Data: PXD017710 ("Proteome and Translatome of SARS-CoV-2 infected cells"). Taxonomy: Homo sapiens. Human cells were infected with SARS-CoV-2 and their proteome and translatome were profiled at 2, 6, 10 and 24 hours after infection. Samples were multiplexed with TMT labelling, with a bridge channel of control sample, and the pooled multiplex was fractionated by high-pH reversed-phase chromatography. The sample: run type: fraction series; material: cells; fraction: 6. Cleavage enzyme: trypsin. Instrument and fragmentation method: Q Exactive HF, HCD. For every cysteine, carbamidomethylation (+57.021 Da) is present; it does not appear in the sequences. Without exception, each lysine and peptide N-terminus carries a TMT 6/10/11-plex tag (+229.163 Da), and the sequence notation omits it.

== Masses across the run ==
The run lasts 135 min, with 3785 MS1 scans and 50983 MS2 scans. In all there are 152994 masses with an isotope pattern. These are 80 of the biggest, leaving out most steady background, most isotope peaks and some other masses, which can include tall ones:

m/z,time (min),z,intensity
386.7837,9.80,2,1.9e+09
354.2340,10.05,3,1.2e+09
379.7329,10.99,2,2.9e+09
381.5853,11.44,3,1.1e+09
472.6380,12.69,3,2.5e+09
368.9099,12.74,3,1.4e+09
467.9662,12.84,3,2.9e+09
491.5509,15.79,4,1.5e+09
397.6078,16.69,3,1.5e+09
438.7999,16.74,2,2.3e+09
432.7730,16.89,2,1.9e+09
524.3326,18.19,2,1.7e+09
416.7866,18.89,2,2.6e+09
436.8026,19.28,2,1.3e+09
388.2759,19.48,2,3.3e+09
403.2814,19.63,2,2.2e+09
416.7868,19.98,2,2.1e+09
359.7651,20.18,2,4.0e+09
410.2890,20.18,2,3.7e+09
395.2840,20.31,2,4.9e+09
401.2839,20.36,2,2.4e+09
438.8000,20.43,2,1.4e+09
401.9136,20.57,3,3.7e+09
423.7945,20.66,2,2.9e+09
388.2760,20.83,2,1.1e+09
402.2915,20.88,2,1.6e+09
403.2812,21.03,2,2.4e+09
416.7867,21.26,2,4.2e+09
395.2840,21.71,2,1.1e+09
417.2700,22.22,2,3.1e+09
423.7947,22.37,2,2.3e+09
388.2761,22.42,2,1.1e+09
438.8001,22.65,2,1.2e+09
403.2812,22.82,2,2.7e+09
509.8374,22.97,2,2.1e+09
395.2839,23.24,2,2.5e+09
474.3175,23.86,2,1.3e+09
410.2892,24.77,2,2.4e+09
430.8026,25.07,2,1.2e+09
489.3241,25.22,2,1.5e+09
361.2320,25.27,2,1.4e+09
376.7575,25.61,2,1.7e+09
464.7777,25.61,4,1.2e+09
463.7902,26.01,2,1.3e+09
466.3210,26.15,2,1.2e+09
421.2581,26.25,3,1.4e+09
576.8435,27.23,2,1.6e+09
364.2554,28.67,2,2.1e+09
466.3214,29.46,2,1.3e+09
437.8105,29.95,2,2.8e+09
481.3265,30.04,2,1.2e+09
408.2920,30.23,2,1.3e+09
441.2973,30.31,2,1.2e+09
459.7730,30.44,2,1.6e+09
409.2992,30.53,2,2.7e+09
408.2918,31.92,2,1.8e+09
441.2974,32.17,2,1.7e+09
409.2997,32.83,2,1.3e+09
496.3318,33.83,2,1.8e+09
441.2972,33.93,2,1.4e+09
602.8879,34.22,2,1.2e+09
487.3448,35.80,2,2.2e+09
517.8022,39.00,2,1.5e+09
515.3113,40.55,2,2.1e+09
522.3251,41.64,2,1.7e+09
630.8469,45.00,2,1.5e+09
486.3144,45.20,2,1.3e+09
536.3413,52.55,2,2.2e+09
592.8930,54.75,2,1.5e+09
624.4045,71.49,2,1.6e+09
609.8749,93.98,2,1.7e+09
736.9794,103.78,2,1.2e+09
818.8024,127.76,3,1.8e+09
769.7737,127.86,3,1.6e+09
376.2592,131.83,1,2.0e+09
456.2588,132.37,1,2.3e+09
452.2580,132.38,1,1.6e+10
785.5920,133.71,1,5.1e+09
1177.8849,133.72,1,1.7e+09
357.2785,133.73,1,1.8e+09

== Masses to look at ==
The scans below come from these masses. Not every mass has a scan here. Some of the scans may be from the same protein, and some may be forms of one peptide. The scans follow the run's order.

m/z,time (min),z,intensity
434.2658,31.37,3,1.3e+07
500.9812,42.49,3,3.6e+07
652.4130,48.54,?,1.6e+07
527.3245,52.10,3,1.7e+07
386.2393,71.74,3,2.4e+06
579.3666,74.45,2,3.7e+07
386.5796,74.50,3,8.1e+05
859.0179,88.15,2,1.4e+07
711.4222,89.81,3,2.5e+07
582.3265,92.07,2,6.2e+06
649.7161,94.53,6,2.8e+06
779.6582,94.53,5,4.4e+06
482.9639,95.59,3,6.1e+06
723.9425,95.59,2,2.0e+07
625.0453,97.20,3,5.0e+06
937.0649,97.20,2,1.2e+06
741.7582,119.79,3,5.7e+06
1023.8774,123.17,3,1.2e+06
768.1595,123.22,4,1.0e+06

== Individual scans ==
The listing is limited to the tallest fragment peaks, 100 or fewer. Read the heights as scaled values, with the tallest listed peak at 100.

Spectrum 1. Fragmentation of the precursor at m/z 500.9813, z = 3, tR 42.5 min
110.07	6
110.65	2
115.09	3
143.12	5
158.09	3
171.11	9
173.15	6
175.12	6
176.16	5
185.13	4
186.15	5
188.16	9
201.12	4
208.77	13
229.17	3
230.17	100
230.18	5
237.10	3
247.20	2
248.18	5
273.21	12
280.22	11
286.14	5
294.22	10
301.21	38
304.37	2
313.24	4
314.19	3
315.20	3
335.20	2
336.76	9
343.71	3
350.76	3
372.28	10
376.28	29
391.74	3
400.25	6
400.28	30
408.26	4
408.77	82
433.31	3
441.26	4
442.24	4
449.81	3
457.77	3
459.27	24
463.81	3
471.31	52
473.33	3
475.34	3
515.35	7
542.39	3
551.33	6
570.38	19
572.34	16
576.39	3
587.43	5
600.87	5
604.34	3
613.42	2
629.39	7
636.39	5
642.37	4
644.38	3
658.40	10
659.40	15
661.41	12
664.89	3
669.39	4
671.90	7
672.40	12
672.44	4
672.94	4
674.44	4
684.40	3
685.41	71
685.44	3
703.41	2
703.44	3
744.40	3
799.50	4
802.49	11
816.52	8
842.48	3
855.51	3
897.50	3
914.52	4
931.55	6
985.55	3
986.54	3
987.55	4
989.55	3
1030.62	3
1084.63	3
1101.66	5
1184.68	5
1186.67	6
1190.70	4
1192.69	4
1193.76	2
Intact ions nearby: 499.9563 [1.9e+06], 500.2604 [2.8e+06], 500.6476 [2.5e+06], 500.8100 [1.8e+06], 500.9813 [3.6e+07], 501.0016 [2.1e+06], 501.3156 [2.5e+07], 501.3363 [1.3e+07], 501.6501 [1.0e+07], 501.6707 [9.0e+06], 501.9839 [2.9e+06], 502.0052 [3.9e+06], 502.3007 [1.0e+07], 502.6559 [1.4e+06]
Best match: AVAVDLGNRK
Conf.: firm
Protein: Polyribonucleotide nucleotidyltransferase 1, mitochondrial (PNPT1, Q8TCS8)
Peaks accounted for: 143.12 [VA-CO internal] | 171.11 [VA internal] | 230.17 [cleaved tag] | 273.21 [a1] | 286.14 [AVD internal] | 301.21 [b1] | 315.20 [y3-NH3++] | 343.71 [y4-NH3++] | 372.28 [a2] | 376.28 [y1] | 400.25 [y5-NH3++] | 400.28 [b2] | 408.77 [y5++] | 441.26 [LGNR internal] | 457.77 [y6-NH3++] | 471.31 [b3] | 515.35 [y2-NH3] | 542.39 [a4] | 551.33 [y8++] | 570.38 [b4] | 600.87 [y9++] | 629.39 [y3-NH3] | 685.41 [b5] | 703.44 [y4] | 799.50 [y5-NH3] | 816.52 [y5] | 855.51 [b7] | 914.52 [y6-NH3] | 931.55 [y6] | 1030.62 [y7] | 1084.63 [y8-NH3] | 1101.66 [y8]

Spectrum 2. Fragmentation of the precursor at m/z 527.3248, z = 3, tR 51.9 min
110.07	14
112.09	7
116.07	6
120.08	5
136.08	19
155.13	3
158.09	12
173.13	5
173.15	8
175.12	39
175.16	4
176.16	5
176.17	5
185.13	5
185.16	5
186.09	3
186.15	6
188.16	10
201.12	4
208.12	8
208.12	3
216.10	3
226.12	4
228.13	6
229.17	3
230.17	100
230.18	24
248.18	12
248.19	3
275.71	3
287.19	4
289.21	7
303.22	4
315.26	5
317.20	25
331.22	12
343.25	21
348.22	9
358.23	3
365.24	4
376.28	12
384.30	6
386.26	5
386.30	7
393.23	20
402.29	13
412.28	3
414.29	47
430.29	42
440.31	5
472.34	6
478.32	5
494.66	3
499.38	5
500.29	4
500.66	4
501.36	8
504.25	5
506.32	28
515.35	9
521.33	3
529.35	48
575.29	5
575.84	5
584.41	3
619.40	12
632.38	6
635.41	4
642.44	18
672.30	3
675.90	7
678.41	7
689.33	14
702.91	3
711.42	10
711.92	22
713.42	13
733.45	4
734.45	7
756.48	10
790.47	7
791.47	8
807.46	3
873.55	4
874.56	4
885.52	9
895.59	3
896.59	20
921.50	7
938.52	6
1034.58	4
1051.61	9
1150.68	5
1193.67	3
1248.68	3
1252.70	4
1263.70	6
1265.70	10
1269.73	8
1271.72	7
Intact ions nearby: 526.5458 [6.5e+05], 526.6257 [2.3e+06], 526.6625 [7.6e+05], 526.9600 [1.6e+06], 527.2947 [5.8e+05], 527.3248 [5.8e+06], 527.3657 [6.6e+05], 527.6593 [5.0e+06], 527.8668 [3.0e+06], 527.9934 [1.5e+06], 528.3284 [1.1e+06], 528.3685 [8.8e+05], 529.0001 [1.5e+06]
Best match: SIVLNEYKR
Conf.: firm
Protein: Polyribonucleotide nucleotidyltransferase 1, mitochondrial (PNPT1, Q8TCS8)
Peaks accounted for: 112.09 [immonium R-NH3] | 136.08 [immonium Y] | 158.09 [y1-NH3] | 175.12 [y1] | 230.17 [cleaved tag] | 289.21 [a1] | 317.20 [b1] | 348.22 [y3++] | 402.29 [a2] | 412.28 [b2-H2O] | 430.29 [b2] | 501.36 [a3] | 515.35 [y2-NH3] | 521.33 [precursor-H2O+++] | 529.35 [b3] | 575.84 [y7++] | 632.38 [y8++] | 642.44 [b4] | 678.41 [y3-NH3] | 756.48 [b5] | 807.46 [y4-NH3] | 885.52 [b6] | 921.50 [y5-NH3] | 938.52 [y5] | 1034.58 [y6-NH3] | 1051.61 [y6] | 1150.68 [y7]

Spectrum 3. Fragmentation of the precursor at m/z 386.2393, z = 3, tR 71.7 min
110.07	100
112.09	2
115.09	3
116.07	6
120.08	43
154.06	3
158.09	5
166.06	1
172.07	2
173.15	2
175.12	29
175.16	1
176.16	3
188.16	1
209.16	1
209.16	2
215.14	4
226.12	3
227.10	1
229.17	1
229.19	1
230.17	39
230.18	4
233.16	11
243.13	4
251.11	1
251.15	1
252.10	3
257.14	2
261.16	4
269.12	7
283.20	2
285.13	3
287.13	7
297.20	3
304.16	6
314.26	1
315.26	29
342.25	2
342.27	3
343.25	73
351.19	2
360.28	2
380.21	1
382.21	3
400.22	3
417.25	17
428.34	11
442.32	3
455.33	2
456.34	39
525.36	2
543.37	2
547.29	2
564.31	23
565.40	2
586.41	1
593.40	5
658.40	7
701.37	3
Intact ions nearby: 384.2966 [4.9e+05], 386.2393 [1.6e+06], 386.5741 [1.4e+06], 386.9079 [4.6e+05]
Best match: LIHFLER
Conf.: firm
Protein: Sulfotransferase 1E1 (SULT1E1, P49888)
Peaks accounted for: 110.07 [immonium H] | 112.09 [immonium R-NH3] | 120.08 [immonium F] | 158.09 [y1-NH3] | 175.12 [y1] | 215.14 [LE-CO internal] | 230.17 [cleaved tag] | 233.16 [FL-CO internal] | 243.13 [LE internal] | 251.15 [IH internal] | 257.14 [HF-CO internal] | 261.16 [FL internal] | 285.13 [HF internal] | 287.13 [y2-NH3] | 297.20 [b3++] | 304.16 [y2] | 315.26 [a1] | 343.25 [b1] | 351.19 [y5++] | 400.22 [y3-NH3] | 417.25 [y3] | 428.34 [a2] | 456.34 [b2] | 547.29 [y4-NH3] | 564.31 [y4] | 565.40 [a3] | 593.40 [b3] | 701.37 [y5]

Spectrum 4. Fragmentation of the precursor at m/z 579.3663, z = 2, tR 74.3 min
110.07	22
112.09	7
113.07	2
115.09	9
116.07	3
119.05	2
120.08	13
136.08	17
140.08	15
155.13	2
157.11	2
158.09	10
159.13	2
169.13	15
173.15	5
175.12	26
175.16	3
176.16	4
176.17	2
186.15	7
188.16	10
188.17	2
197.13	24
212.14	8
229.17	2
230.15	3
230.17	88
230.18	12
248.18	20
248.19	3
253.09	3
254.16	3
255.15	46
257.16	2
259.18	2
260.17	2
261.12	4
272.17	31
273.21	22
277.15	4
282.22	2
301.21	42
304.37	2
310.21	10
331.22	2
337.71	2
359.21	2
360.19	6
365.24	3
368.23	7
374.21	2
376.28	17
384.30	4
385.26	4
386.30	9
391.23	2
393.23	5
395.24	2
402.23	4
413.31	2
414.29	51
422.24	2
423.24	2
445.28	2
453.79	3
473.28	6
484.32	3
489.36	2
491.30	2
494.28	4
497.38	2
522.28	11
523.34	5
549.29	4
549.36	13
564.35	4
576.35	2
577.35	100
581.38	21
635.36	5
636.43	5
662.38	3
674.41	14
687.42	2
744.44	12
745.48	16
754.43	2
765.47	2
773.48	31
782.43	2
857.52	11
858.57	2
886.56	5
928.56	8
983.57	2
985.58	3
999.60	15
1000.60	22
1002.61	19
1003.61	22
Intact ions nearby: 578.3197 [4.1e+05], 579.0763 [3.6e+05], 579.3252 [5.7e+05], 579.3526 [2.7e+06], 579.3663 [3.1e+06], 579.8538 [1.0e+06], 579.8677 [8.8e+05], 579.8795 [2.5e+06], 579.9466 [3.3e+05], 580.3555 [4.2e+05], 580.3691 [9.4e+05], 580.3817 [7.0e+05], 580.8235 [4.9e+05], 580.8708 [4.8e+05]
Best match: ALYPVIPR
Conf.: firm
Protein: Polyribonucleotide nucleotidyltransferase 1, mitochondrial (PNPT1, Q8TCS8)
Peaks accounted for: 112.09 [immonium R-NH3] | 136.08 [immonium Y] | 157.11 [y1-H2O] | 158.09 [y1-NH3] | 169.13 [PV-CO internal] | 175.12 [y1] | 197.13 [PV internal] | 230.17 [cleaved tag] | 254.16 [y2-H2O] | 255.15 [y2-NH3] | 261.12 [YP internal] | 272.17 [y2] | 273.21 [a1] | 277.15 [LY internal] | 301.21 [b1] | 310.21 [PVI internal] | 360.19 [YPV internal] | 368.23 [y3-NH3] | 374.21 [LYP internal] | 385.26 [y3] | 386.30 [a2] | 414.29 [b2] | 473.28 [LYPV internal] | 484.32 [y4] | 549.36 [a3] | 564.35 [y5-NH3] | 577.35 [b3] | 581.38 [y5] | 674.41 [b4] | 744.44 [y6] | 745.48 [a5] | 773.48 [b5] | 857.52 [y7] | 858.57 [a6] | 886.56 [b6]

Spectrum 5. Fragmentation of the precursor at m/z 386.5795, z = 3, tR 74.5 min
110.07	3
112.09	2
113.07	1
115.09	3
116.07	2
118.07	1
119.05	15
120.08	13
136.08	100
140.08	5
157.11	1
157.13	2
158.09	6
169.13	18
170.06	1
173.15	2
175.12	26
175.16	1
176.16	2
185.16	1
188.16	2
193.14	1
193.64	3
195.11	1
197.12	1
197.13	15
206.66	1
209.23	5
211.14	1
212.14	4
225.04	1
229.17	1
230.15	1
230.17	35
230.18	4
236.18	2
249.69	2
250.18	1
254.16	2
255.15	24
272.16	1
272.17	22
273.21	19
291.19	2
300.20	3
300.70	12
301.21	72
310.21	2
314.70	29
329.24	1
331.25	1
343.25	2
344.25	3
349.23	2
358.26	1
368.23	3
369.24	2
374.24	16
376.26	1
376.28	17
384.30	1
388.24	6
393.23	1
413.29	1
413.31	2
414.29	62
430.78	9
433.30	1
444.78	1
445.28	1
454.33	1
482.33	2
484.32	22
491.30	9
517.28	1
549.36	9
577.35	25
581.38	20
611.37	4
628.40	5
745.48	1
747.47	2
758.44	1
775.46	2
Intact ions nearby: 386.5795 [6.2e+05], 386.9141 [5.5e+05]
The same neutral mass as scan 4, in a different charge state and at about the same time. Shared peaks include that scan's b1, b2, b3, y1, y2, y4 and y5.
Best match: ALYPVIPR
Conf.: good
Protein: Polyribonucleotide nucleotidyltransferase 1, mitochondrial (PNPT1, Q8TCS8)
Peaks accounted for: 112.09 [immonium R-NH3] | 136.08 [immonium Y] | 157.11 [y1-H2O] | 158.09 [y1-NH3] | 169.13 [PV-CO internal] | 175.12 [y1] | 197.13 [PV internal] | 211.14 [IP internal] | 230.17 [cleaved tag] | 254.16 [y2-H2O] | 255.15 [y2-NH3] | 272.17 [y2] | 273.21 [a1] | 291.19 [y5++] | 301.21 [b1] | 310.21 [PVI internal] | 368.23 [y3-NH3] | 414.29 [b2] | 484.32 [y4] | 549.36 [a3] | 577.35 [b3] | 581.38 [y5]

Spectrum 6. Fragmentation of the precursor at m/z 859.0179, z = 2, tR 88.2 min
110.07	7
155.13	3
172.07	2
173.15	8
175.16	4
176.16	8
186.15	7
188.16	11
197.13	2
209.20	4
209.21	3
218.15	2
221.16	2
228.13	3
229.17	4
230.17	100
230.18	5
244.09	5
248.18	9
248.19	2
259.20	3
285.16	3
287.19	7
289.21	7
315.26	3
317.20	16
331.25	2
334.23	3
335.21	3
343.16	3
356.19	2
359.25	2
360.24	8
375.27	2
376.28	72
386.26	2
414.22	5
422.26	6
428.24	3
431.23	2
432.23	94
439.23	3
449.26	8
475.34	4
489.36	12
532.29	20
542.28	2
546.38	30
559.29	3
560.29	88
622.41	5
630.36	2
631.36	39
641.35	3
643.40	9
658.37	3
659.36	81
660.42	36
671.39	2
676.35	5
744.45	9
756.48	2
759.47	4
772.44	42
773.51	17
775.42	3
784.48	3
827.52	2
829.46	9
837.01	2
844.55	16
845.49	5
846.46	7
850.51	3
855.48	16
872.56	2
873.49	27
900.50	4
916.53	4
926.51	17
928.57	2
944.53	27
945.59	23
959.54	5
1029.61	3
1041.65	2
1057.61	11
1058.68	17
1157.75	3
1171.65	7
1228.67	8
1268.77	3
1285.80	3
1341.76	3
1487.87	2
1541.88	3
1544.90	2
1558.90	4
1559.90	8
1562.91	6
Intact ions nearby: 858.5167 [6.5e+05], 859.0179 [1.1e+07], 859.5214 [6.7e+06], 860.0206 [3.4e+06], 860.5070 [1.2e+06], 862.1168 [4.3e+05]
Best match: SDQVITAINGIK
Conf.: firm
Protein: Polyribonucleotide nucleotidyltransferase 1, mitochondrial (PNPT1, Q8TCS8)
Peaks accounted for: 172.07 [NG internal] | 228.13 [QV internal] | 230.17 [cleaved tag] | 244.09 [DQ internal] | 285.16 [ING internal] | 289.21 [a1] | 317.20 [b1] | 343.16 [DQV internal] | 356.19 [AING internal] | 359.25 [y1-NH3] | 376.28 [y1] | 414.22 [b2-H2O] | 432.23 [b2] | 489.36 [y2] | 532.29 [a3] | 542.28 [b3-H2O] | 546.38 [y3] | 560.29 [b3] | 631.36 [a4] | 641.35 [b4-H2O] | 659.36 [b4] | 660.42 [y4] | 744.45 [a5] | 756.48 [y5-NH3] | 772.44 [b5] | 773.51 [y5] | 827.52 [y6-NH3] | 844.55 [y6] | 845.49 [a6] | 850.51 [precursor-NH3++] | 855.48 [b6-H2O] | 873.49 [b6] | 916.53 [a7] | 926.51 [b7-H2O] | 928.57 [y7-NH3] | 944.53 [b7] | 945.59 [y7] | 1029.61 [a8] | 1041.65 [y8-NH3] | 1057.61 [b8] | 1058.68 [y8] | 1157.75 [y9] | 1171.65 [b9] | 1228.67 [b10] | 1268.77 [y10-NH3] | 1285.80 [y10] | 1341.76 [b11]

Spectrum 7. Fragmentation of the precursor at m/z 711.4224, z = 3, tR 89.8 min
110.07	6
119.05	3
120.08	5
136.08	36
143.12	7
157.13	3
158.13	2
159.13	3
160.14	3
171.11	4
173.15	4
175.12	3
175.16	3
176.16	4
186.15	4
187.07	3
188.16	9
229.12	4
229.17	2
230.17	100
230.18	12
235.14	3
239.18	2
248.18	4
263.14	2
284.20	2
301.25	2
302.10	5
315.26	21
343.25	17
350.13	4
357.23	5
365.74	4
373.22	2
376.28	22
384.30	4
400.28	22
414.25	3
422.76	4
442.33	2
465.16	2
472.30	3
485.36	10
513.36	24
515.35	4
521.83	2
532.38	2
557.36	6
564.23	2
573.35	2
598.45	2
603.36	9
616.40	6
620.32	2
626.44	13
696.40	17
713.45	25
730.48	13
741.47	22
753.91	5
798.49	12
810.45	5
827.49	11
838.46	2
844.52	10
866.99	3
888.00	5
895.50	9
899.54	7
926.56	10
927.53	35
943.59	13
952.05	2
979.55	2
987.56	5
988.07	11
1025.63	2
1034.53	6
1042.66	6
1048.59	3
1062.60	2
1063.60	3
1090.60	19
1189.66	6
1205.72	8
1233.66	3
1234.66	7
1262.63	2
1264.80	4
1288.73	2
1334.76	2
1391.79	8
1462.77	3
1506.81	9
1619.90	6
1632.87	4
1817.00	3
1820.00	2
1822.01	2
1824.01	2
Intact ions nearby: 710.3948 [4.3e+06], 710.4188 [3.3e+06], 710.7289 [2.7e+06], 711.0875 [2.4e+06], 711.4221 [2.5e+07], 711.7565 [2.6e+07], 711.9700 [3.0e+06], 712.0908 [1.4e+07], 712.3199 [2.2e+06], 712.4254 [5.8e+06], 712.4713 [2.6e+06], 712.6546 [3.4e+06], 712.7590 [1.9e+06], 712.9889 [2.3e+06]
Best match: IGIIDGEYVVNPTRK
Conf.: firm
Protein: Polyribonucleotide nucleotidyltransferase 1, mitochondrial (PNPT1, Q8TCS8)
Peaks accounted for: 136.08 [immonium Y] | 143.12 [GI-CO internal] | 171.11 [GI internal] | 187.07 [GE internal] | 229.12 [ID internal] | 230.17 [cleaved tag] | 235.14 [YV-CO internal] | 263.14 [YV internal] | 284.20 [GII internal] | 302.10 [DGE internal] | 315.26 [a1] | 343.25 [b1] | 350.13 [GEY internal] | 357.23 [y4-NH3++] | 365.74 [y4++] | 376.28 [y1] | 400.28 [b2] | 414.25 [y5-NH3++] | 422.76 [y5++] | 465.16 [DGEY internal] | 472.30 [y6++] | 485.36 [a3] | 513.36 [b3] | 515.35 [y2-NH3] | 521.83 [y7++] | 532.38 [y2] | 598.45 [a4] | 603.36 [y8++] | 616.40 [y3-NH3] | 626.44 [b4] | 696.40 [y10++] | 713.45 [y4-NH3] | 730.48 [y4] | 741.47 [b5] | 753.91 [y11++] | 798.49 [b6] | 810.45 [y12++] | 827.49 [y5-NH3] | 844.52 [y5] | 866.99 [y13++] | 895.50 [y14++] | 899.54 [a7] | 926.56 [y6-NH3] | 927.53 [b7] | 943.59 [y6] | 1025.63 [y7-NH3] | 1042.66 [y7] | 1062.60 [a8] | 1063.60 [a8 iso1] | 1090.60 [b8] | 1189.66 [b9] | 1205.72 [y8] | 1288.73 [b10] | 1334.76 [y9] | 1391.79 [y10] | 1506.81 [y11] | 1619.90 [y12]

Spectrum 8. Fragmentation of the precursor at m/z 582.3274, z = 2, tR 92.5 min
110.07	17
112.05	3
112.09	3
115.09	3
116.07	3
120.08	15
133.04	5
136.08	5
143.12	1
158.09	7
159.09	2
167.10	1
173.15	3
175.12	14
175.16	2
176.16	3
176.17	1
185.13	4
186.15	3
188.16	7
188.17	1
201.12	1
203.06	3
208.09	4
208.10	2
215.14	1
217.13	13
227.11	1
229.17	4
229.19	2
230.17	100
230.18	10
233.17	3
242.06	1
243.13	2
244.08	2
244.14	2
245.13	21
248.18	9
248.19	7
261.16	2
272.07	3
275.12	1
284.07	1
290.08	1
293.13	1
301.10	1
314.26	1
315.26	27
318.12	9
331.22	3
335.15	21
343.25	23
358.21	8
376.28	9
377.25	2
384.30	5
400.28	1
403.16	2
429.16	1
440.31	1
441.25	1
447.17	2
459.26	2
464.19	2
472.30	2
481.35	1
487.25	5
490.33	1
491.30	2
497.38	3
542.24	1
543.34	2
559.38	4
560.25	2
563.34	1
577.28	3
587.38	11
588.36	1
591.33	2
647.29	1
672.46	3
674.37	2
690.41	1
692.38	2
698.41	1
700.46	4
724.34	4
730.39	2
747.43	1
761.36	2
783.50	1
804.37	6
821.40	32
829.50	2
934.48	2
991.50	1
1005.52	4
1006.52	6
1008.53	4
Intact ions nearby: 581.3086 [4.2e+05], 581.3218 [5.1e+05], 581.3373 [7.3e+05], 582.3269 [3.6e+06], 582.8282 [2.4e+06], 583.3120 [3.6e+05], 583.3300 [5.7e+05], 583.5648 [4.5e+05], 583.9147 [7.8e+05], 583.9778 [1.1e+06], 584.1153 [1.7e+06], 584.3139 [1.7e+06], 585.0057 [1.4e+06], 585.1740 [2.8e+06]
Best match: IPFLECR
Conf.: firm
Protein: Sulfotransferase 1E1 (SULT1E1, P49888)
Peaks accounted for: 112.09 [immonium R-NH3] | 120.08 [immonium F] | 133.04 [immonium C(cam)] | 158.09 [y1-NH3] | 175.12 [y1] | 230.17 [cleaved tag] | 315.26 [a1] | 318.12 [y2-NH3] | 335.15 [y2] | 343.25 [b1] | 358.21 [PFL internal] | 403.16 [LEC internal] | 440.31 [b2] | 447.17 [y3-NH3] | 464.19 [y3] | 487.25 [PFLE internal] | 559.38 [a3] | 560.25 [y4-NH3] | 577.28 [y4] | 587.38 [b3] | 647.29 [PFLEC internal] | 672.46 [a4] | 700.46 [b4] | 724.34 [y5] | 804.37 [y6-NH3] | 821.40 [y6] | 829.50 [b5]

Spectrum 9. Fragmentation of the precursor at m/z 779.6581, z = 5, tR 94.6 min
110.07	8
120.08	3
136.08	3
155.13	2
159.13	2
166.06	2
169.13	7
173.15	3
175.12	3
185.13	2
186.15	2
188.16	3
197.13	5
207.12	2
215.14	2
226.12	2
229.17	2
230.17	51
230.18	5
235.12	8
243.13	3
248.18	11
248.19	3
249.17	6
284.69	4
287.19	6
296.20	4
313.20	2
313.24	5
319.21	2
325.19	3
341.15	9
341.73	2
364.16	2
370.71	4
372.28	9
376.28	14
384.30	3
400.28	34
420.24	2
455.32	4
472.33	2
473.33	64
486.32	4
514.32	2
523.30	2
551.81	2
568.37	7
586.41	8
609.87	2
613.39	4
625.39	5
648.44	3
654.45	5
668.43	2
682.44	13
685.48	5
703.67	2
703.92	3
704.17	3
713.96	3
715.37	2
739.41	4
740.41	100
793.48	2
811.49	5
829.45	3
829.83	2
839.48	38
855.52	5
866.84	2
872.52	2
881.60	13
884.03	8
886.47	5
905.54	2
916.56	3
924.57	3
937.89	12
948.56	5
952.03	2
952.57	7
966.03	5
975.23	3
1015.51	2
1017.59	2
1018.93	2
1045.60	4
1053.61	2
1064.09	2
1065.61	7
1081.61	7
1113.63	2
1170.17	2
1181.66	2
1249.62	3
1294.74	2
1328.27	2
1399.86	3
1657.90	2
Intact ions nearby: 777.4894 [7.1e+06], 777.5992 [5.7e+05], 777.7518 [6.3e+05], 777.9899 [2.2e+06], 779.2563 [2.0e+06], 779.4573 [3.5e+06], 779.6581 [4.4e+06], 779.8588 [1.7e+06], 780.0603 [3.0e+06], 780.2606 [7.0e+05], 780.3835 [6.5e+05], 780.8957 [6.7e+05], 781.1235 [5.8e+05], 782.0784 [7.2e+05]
Best match: GLPAGDVLEPVQKPHEGPGEMGKPVVIPK via the M+2 peak
Conf.: good
Could also be: GLPAGDVLEPVQ(+0.98)KPHEGPGEMGKPVVIPK via the M+1 peak [speculative]
Deamidation and a 13C precursor both add about 1 Da.
Protein: Polypeptide N-acetylgalactosaminyltransferase 1 (GALNT1, Q10472)
Peaks accounted for (top candidate): 110.07 [immonium H] | 169.13 [PV-CO internal] | 197.13 [PV internal] | 207.12 [PH-CO internal] | 215.14 [LE-CO internal] | 226.12 [PAG internal] | 230.17 [cleaved tag] | 235.12 [PH internal] | 243.13 [LE internal] | 287.19 [b1] | 296.20 [PVV internal] | 325.19 [PVQ internal] | 341.15 [PAGD internal] | 364.16 [PHE internal] | 372.28 [a2] | 376.28 [y1] | 400.28 [b2] | 455.32 [y2-H2O] | 473.33 [y2] | 486.32 [QK internal] | 568.37 [b4] | 586.41 [y3] | 625.39 [b5] | 648.44 [y8++] | 682.44 [PVQK internal] | 685.48 [y4] | 713.96 [y9++] | 740.41 [b6] | 811.49 [a7] | 829.45 [PGEMGK internal] | 829.83 [y17+++] | 839.48 [b7] | 855.52 [y12++] | 872.52 [y18+++] | 881.60 [y6] | 884.03 [y13++] | 905.54 [y19+++] | 916.56 [PVQKPH internal] | 924.57 [a8] | 937.89 [y20+++] | 948.56 [y14++] | 952.57 [b8] | 1053.61 [a9] | 1065.61 [y16++] | 1081.61 [b9]

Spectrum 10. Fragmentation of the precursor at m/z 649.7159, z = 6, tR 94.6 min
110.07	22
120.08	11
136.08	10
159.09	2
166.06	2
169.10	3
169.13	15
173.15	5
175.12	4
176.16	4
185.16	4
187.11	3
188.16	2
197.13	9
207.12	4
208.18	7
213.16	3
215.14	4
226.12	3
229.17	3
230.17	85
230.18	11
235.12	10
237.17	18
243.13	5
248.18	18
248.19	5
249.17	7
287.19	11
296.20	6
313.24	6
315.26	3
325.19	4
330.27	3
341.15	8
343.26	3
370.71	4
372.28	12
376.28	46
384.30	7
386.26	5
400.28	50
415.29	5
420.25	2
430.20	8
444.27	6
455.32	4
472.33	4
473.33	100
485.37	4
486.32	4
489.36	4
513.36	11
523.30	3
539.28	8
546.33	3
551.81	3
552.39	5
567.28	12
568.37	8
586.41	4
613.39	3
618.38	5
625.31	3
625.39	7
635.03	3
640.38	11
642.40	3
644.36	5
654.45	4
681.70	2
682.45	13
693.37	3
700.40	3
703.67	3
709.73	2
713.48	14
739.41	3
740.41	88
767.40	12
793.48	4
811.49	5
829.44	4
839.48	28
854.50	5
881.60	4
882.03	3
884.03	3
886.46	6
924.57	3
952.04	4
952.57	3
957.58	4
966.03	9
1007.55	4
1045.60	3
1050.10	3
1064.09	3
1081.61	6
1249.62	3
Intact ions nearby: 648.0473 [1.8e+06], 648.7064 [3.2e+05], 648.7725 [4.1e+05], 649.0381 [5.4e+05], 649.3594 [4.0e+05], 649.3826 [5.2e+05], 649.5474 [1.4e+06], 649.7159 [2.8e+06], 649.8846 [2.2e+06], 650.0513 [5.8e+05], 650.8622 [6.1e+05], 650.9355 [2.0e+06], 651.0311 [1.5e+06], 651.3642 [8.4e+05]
Best match: GLPAGDVLEPVQKPHEGPGEMGKPVVIPK via the M+1 peak
Conf.: firm
Protein: Polypeptide N-acetylgalactosaminyltransferase 1 (GALNT1, Q10472)
Peaks accounted for: 110.07 [immonium H] | 169.10 [PA internal] | 169.13 [PV-CO internal] | 185.16 [VL-CO internal] | 197.13 [PV internal] | 207.12 [PH-CO internal] | 213.16 [VL internal] | 215.14 [LE-CO internal] | 226.12 [PAG internal] | 230.17 [cleaved tag] | 235.12 [PH internal] | 237.17 [y2++] | 243.13 [LE internal] | 287.19 [b1] | 296.20 [PVV internal] | 325.19 [PVQ internal] | 341.15 [PAGD internal] | 372.28 [a2] | 376.28 [y1] | 400.28 [b2] | 415.29 [GK internal] | 455.32 [y2-H2O] | 473.33 [y2] | 486.32 [QK internal] | 546.33 [MGK internal] | 568.37 [b4] | 586.41 [y3] | 625.39 [b5] | 682.45 [PVQK internal] | 740.41 [b6] | 811.49 [a7] | 829.44 [PGEMGK internal] | 839.48 [b7] | 881.60 [y6] | 882.03 [b13++] | 884.03 [y13++] | 924.57 [a8] | 952.57 [b8] | 1081.61 [b9]

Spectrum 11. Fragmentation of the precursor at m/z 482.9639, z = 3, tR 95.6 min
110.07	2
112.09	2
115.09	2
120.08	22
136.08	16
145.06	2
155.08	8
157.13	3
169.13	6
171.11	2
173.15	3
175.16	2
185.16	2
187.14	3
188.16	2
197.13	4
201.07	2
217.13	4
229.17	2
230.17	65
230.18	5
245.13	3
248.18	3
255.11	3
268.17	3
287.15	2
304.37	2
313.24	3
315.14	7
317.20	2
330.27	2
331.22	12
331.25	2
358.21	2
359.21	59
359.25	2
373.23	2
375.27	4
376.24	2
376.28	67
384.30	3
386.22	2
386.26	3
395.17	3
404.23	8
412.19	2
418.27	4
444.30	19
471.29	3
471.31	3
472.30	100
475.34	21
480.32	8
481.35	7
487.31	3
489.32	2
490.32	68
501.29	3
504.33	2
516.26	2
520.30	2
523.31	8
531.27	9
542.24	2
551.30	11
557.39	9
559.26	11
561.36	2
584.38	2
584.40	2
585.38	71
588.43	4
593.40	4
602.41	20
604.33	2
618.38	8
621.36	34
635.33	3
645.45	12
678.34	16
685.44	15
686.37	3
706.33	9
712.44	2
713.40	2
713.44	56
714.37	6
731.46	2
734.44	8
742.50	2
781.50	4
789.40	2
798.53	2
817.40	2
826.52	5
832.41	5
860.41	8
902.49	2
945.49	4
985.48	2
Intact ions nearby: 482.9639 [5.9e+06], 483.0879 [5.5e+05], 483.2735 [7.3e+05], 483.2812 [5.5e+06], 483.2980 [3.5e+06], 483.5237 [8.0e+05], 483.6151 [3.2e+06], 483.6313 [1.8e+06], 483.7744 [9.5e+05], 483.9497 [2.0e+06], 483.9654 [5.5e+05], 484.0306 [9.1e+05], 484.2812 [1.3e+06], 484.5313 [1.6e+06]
Best match: EILQIMNK
Conf.: firm
Protein: Polyribonucleotide nucleotidyltransferase 1, mitochondrial (PNPT1, Q8TCS8)
Peaks accounted for: 230.17 [cleaved tag] | 331.22 [a1] | 359.21 [b1] | 359.25 [y1-NH3] | 376.28 [y1] | 444.30 [a2] | 472.30 [b2] | 490.32 [y2] | 557.39 [a3] | 585.38 [b3] | 604.33 [y3-NH3] | 621.36 [y3] | 685.44 [a4] | 713.44 [b4] | 734.44 [y4] | 798.53 [a5] | 826.52 [b5]

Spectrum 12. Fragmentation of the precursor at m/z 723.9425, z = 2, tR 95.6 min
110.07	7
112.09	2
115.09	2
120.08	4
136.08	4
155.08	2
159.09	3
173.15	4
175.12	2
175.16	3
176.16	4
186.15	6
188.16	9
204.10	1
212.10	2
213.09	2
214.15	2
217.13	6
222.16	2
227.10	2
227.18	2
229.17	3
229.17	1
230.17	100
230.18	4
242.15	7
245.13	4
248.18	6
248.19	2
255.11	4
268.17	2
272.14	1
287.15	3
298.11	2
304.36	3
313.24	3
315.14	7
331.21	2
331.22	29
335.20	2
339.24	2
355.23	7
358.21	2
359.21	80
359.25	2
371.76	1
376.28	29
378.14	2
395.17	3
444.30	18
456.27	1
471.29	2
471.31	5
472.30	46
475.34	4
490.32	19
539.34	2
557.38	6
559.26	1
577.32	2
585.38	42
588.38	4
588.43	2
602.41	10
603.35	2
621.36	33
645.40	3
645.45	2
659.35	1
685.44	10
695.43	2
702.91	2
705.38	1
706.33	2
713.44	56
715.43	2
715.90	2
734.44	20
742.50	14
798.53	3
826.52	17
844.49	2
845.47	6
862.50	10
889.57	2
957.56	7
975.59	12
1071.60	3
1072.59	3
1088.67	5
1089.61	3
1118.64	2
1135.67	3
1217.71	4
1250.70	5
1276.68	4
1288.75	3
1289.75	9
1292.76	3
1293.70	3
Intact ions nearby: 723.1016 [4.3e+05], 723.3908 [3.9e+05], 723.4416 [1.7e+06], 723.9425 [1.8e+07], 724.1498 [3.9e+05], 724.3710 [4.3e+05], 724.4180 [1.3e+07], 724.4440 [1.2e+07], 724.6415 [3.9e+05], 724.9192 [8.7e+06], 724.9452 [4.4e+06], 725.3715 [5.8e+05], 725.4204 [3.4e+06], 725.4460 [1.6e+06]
The same neutral mass as scan 11, at another charge and at about the same time. The peaks in common include that scan's b2, b3, b4, b5, y1, y2, y3 and y4.
Best match: EILQIMNK
Conf.: firm
Protein: Polyribonucleotide nucleotidyltransferase 1, mitochondrial (PNPT1, Q8TCS8)
Peaks accounted for: 214.15 [LQ-CO internal] | 227.18 [IL internal] | 230.17 [cleaved tag] | 242.15 [LQ internal] | 331.22 [a1] | 355.23 [ILQ internal] | 359.21 [b1] | 359.25 [y1-NH3] | 376.28 [y1] | 444.30 [a2] | 472.30 [b2] | 490.32 [y2] | 557.38 [a3] | 585.38 [b3] | 603.35 [y3-H2O] | 621.36 [y3] | 685.44 [a4] | 695.43 [b4-H2O] | 713.44 [b4] | 715.43 [precursor-NH3++] | 734.44 [y4] | 798.53 [a5] | 826.52 [b5] | 845.47 [y5-NH3] | 862.50 [y5] | 957.56 [b6] | 975.59 [y6] | 1071.60 [b7] | 1088.67 [y7]

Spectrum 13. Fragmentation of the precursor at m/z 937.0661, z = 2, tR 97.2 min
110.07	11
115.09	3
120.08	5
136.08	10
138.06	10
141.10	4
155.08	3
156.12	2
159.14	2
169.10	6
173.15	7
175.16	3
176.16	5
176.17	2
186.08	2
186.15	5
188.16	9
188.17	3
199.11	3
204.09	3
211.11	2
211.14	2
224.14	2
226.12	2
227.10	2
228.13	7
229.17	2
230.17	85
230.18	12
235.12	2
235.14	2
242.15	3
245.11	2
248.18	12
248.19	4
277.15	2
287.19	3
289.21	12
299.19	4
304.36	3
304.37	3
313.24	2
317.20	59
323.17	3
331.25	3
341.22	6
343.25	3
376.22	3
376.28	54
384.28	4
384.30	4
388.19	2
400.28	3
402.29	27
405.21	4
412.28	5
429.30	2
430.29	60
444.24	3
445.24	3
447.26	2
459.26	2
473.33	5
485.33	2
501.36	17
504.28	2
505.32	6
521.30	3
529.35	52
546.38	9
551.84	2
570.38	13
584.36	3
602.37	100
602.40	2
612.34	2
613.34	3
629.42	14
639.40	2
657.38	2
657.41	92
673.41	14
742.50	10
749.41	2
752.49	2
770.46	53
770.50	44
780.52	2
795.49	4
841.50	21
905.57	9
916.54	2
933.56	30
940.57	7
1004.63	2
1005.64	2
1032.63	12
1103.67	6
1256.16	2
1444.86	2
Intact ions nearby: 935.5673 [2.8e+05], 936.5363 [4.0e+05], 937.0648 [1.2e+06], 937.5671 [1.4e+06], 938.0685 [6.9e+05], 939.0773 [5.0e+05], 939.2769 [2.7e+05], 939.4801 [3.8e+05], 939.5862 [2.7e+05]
Best match: SIVQLYVAPAPEK
Conf.: firm
Protein: Proton-coupled folate transporter (SLC46A1, Q96NT5)
Peaks accounted for: 136.08 [immonium Y] | 141.10 [AP-CO internal] | 169.10 [AP internal] | 199.11 [PE-CO internal] | 227.10 [PE internal] | 228.13 [VQ internal] | 230.17 [cleaved tag] | 242.15 [QL internal] | 277.15 [LY internal] | 289.21 [a1] | 317.20 [b1] | 341.22 [IVQ internal] | 376.22 [LYV internal] | 376.28 [y1] | 402.29 [a2] | 405.21 [QLY internal] | 412.28 [b2-H2O] | 430.29 [b2] | 501.36 [a3] | 504.28 [VQLY internal] | 505.32 [y2] | 529.35 [b3] | 584.36 [y3-H2O] | 602.37 [y3] | 629.42 [a4] | 639.40 [b4-H2O] | 657.41 [b4] | 673.41 [y4] | 742.50 [a5] | 752.49 [b5-H2O] | 770.46 [y5] | 770.50 [b5] | 841.50 [y6] | 905.57 [a6] | 916.54 [b6-NH3] | 933.56 [b6] | 940.57 [y7] | 1004.63 [a7] | 1005.64 [a7 iso1] | 1032.63 [b7] | 1103.67 [b8]

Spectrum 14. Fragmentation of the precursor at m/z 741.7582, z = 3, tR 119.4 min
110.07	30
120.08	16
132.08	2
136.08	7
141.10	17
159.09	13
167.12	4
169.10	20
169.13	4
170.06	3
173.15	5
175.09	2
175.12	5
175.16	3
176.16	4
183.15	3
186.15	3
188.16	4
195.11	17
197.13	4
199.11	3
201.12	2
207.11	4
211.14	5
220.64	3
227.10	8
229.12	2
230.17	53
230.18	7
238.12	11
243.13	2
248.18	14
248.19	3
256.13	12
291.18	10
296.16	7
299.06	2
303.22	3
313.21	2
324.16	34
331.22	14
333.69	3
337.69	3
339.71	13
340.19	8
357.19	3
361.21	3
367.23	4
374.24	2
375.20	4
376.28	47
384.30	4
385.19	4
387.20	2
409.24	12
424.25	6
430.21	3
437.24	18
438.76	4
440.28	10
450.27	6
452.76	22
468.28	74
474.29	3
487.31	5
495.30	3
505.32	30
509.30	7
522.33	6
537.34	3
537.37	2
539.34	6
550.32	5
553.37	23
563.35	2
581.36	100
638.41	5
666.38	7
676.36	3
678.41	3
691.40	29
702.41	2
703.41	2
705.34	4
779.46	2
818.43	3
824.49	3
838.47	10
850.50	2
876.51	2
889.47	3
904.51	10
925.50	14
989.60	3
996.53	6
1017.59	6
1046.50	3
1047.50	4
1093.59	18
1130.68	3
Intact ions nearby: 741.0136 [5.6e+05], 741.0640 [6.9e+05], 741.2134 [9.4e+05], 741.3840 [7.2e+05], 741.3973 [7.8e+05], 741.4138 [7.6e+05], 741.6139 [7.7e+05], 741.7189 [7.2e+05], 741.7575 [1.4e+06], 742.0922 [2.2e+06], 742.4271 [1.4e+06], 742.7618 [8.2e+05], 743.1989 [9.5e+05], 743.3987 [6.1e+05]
Best match: THLPPELLPASFWEK
Conf.: firm
Protein: Sulfotransferase 1E1 (SULT1E1, P49888)
Peaks accounted for: 110.07 [immonium H] | 120.08 [immonium F] | 141.10 [PA-CO internal] | 159.09 [immonium W] | 167.12 [PP-CO internal] | 169.10 [PA internal] | 183.15 [LP-CO internal] | 195.11 [PP internal] | 199.11 [PE-CO internal] | 211.14 [LP internal] | 227.10 [PE internal] | 230.17 [cleaved tag] | 238.12 [PAS-H2O internal] | 243.13 [EL internal] | 256.13 [PAS internal] | 291.18 [b3++] | 303.22 [a1] | 324.16 [PPE internal] | 331.22 [b1] | 337.69 [y3-NH3++] | 339.71 [b4++] | 340.19 [PEL internal] | 376.28 [y1] | 437.24 [LPPE internal] | 440.28 [a2] | 450.27 [b2-H2O] | 452.76 [b6++] | 468.28 [b2] | 487.31 [y2-H2O] | 505.32 [y2] | 509.30 [b7++] | 550.32 [PPELL internal] | 553.37 [a3] | 563.35 [b3-H2O] | 581.36 [b3] | 678.41 [b4] | 691.40 [y3] | 838.47 [y4] | 876.51 [a6] | 904.51 [b6] | 925.50 [y5] | 989.60 [a7] | 996.53 [y6] | 1017.59 [b7] | 1093.59 [y7] | 1130.68 [b8]

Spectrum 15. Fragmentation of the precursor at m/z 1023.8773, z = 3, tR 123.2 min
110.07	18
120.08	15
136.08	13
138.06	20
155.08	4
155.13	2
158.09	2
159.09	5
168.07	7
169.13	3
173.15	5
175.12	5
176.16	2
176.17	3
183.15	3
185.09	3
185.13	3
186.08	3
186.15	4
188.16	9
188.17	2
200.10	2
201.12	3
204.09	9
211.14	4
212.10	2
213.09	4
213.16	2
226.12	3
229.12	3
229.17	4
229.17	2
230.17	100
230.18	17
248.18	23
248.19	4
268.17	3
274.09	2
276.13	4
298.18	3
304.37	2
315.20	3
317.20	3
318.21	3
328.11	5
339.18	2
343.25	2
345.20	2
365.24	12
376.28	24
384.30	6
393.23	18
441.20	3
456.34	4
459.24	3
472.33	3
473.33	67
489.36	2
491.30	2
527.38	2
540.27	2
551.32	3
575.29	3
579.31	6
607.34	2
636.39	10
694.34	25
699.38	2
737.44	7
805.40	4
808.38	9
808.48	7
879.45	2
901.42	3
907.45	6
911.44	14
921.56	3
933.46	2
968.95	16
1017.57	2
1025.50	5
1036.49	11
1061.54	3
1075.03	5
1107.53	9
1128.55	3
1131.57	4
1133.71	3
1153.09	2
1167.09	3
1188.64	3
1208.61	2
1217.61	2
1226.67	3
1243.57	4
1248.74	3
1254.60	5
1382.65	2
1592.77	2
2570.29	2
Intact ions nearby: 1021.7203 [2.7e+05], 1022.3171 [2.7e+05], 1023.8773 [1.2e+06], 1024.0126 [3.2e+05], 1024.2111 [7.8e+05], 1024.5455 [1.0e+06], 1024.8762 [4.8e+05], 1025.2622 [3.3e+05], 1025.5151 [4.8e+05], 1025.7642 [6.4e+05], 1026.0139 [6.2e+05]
Best match: YWDNVEAFQARPDDLVIATYPK
Conf.: firm
Protein: Sulfotransferase 1E1 (SULT1E1, P49888)
Peaks accounted for: 120.08 [immonium F] | 136.08 [immonium Y] | 159.09 [immonium W] | 185.09 [PD-CO internal] | 185.13 [IA internal] | 200.10 [QA internal] | 201.12 [VE-CO internal] | 213.09 [PD internal] | 213.16 [LV internal] | 229.12 [VE internal] | 230.17 [cleaved tag] | 276.13 [FQ internal] | 328.11 [PDD internal] | 365.24 [a1] | 376.28 [y1] | 393.23 [b1] | 441.20 [PDDL internal] | 473.33 [y2] | 540.27 [PDDLV internal] | 551.32 [a2] | 579.31 [b2] | 636.39 [y3] | 694.34 [b3] | 737.44 [y4] | 805.40 [b11++] | 808.38 [b4] | 808.48 [y5] | 879.45 [a5] | 907.45 [b5] | 911.44 [b13++] | 921.56 [y6] | 968.95 [b14++] | 1017.57 [y16++] | 1025.50 [b15++] | 1036.49 [b6] | 1075.03 [b16++] | 1107.53 [b7] | 1131.57 [b17++] | 1133.71 [y8] | 1167.09 [b18++] | 1188.64 [y19++] | 1208.61 [b19-H2O++] | 1217.61 [b19++] | 1248.74 [y9] | 1254.60 [b8] | 1382.65 [b9] | 1592.77 [b11-NH3]

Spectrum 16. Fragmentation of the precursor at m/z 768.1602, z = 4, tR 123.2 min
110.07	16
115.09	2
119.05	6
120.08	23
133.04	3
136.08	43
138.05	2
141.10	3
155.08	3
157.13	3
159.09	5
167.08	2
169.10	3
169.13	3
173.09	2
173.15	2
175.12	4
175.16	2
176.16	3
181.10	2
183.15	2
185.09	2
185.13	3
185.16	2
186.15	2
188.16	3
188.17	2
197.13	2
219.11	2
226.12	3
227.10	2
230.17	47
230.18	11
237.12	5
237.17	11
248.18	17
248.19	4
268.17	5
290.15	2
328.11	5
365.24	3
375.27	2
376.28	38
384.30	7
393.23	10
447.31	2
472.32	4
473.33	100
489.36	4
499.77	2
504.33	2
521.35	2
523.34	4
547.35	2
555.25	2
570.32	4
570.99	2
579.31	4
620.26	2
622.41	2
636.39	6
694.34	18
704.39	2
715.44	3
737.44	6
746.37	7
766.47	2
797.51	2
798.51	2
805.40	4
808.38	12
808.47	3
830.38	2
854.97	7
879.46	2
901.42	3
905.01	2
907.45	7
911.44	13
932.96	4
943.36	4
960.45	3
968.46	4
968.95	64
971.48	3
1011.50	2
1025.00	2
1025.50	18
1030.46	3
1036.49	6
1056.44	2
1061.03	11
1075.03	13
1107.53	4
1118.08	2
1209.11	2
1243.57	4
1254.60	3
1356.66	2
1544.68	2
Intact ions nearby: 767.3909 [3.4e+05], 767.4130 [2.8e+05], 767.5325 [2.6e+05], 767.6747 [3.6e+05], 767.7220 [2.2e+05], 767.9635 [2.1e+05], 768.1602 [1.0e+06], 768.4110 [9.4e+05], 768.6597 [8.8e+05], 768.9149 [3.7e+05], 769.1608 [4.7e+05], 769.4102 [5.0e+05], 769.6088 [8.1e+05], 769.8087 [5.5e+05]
The same neutral mass as scan 15, at another charge and at about the same time. Shared peaks include that scan's b14++, b15++, b16++, y1, y2, y3, y4 and y5.
Best match: YWDNVEAFQARPDDLVIATYPK
Conf.: firm
Protein: Sulfotransferase 1E1 (SULT1E1, P49888)
Peaks accounted for: 120.08 [immonium F] | 136.08 [immonium Y] | 155.08 [AT-H2O internal] | 157.13 [IA-CO internal] | 159.09 [immonium W] | 173.09 [AT internal] | 185.13 [IA internal] | 219.11 [AF internal] | 230.17 [cleaved tag] | 237.17 [y2++] | 328.11 [PDD internal] | 365.24 [a1] | 376.28 [y1] | 393.23 [b1] | 473.33 [y2] | 579.31 [b2] | 636.39 [y3] | 694.34 [b3] | 737.44 [y4] | 805.40 [b11++] | 808.38 [b4] | 808.47 [y5] | 879.46 [a5] | 907.45 [b5] | 911.44 [b13++] | 960.45 [b14-NH3++] | 968.95 [b14++] | 1025.50 [b15++] | 1036.49 [b6] | 1075.03 [b16++] | 1107.53 [b7] | 1209.11 [b19-NH3++] | 1254.60 [b8]

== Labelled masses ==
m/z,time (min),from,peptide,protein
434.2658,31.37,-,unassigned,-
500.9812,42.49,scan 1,AVAVDLGNRK,PNPT1
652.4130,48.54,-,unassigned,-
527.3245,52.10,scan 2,SIVLNEYKR,PNPT1
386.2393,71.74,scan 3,LIHFLER,SULT1E1
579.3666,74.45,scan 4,ALYPVIPR,PNPT1
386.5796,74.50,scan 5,ALYPVIPR,PNPT1
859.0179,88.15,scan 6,SDQVITAINGIK,PNPT1
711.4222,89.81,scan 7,IGIIDGEYVVNPTRK,PNPT1
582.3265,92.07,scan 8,IPFLECR,SULT1E1
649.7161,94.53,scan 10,GLPAGDVLEPVQKPHEGPGEMGKPVVIPK via the M+1 peak,GALNT1
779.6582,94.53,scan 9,GLPAGDVLEPVQKPHEGPGEMGKPVVIPK via the M+2 peak,GALNT1
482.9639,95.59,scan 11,EILQIMNK,PNPT1
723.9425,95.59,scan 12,EILQIMNK,PNPT1
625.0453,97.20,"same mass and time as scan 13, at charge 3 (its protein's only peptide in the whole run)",SIVQLYVAPAPEK,SLC46A1 (rests on one peptide)
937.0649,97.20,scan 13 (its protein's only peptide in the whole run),SIVQLYVAPAPEK,SLC46A1 (rests on one peptide)
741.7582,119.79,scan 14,THLPPELLPASFWEK,SULT1E1
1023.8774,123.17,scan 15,YWDNVEAFQARPDDLVIATYPK,SULT1E1
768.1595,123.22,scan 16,YWDNVEAFQARPDDLVIATYPK,SULT1E1

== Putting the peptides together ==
- Scans 1, 2, 4, 5, 6, 7, 11 and 12: 6 peptides of Polyribonucleotide nucleotidyltransferase 1, mitochondrial (PNPT1, Q8TCS8). These scans cover residues 46-55, 193-207, 350-358, 408-419, 457-464 and 584-591 of its 783 residues.
- Scans 3, 8, 14, 15 and 16: 4 peptides of Sulfotransferase 1E1 (SULT1E1, P49888). These scans cover residues 26-47, 78-84, 106-120 and 206-212 of its 294 residues.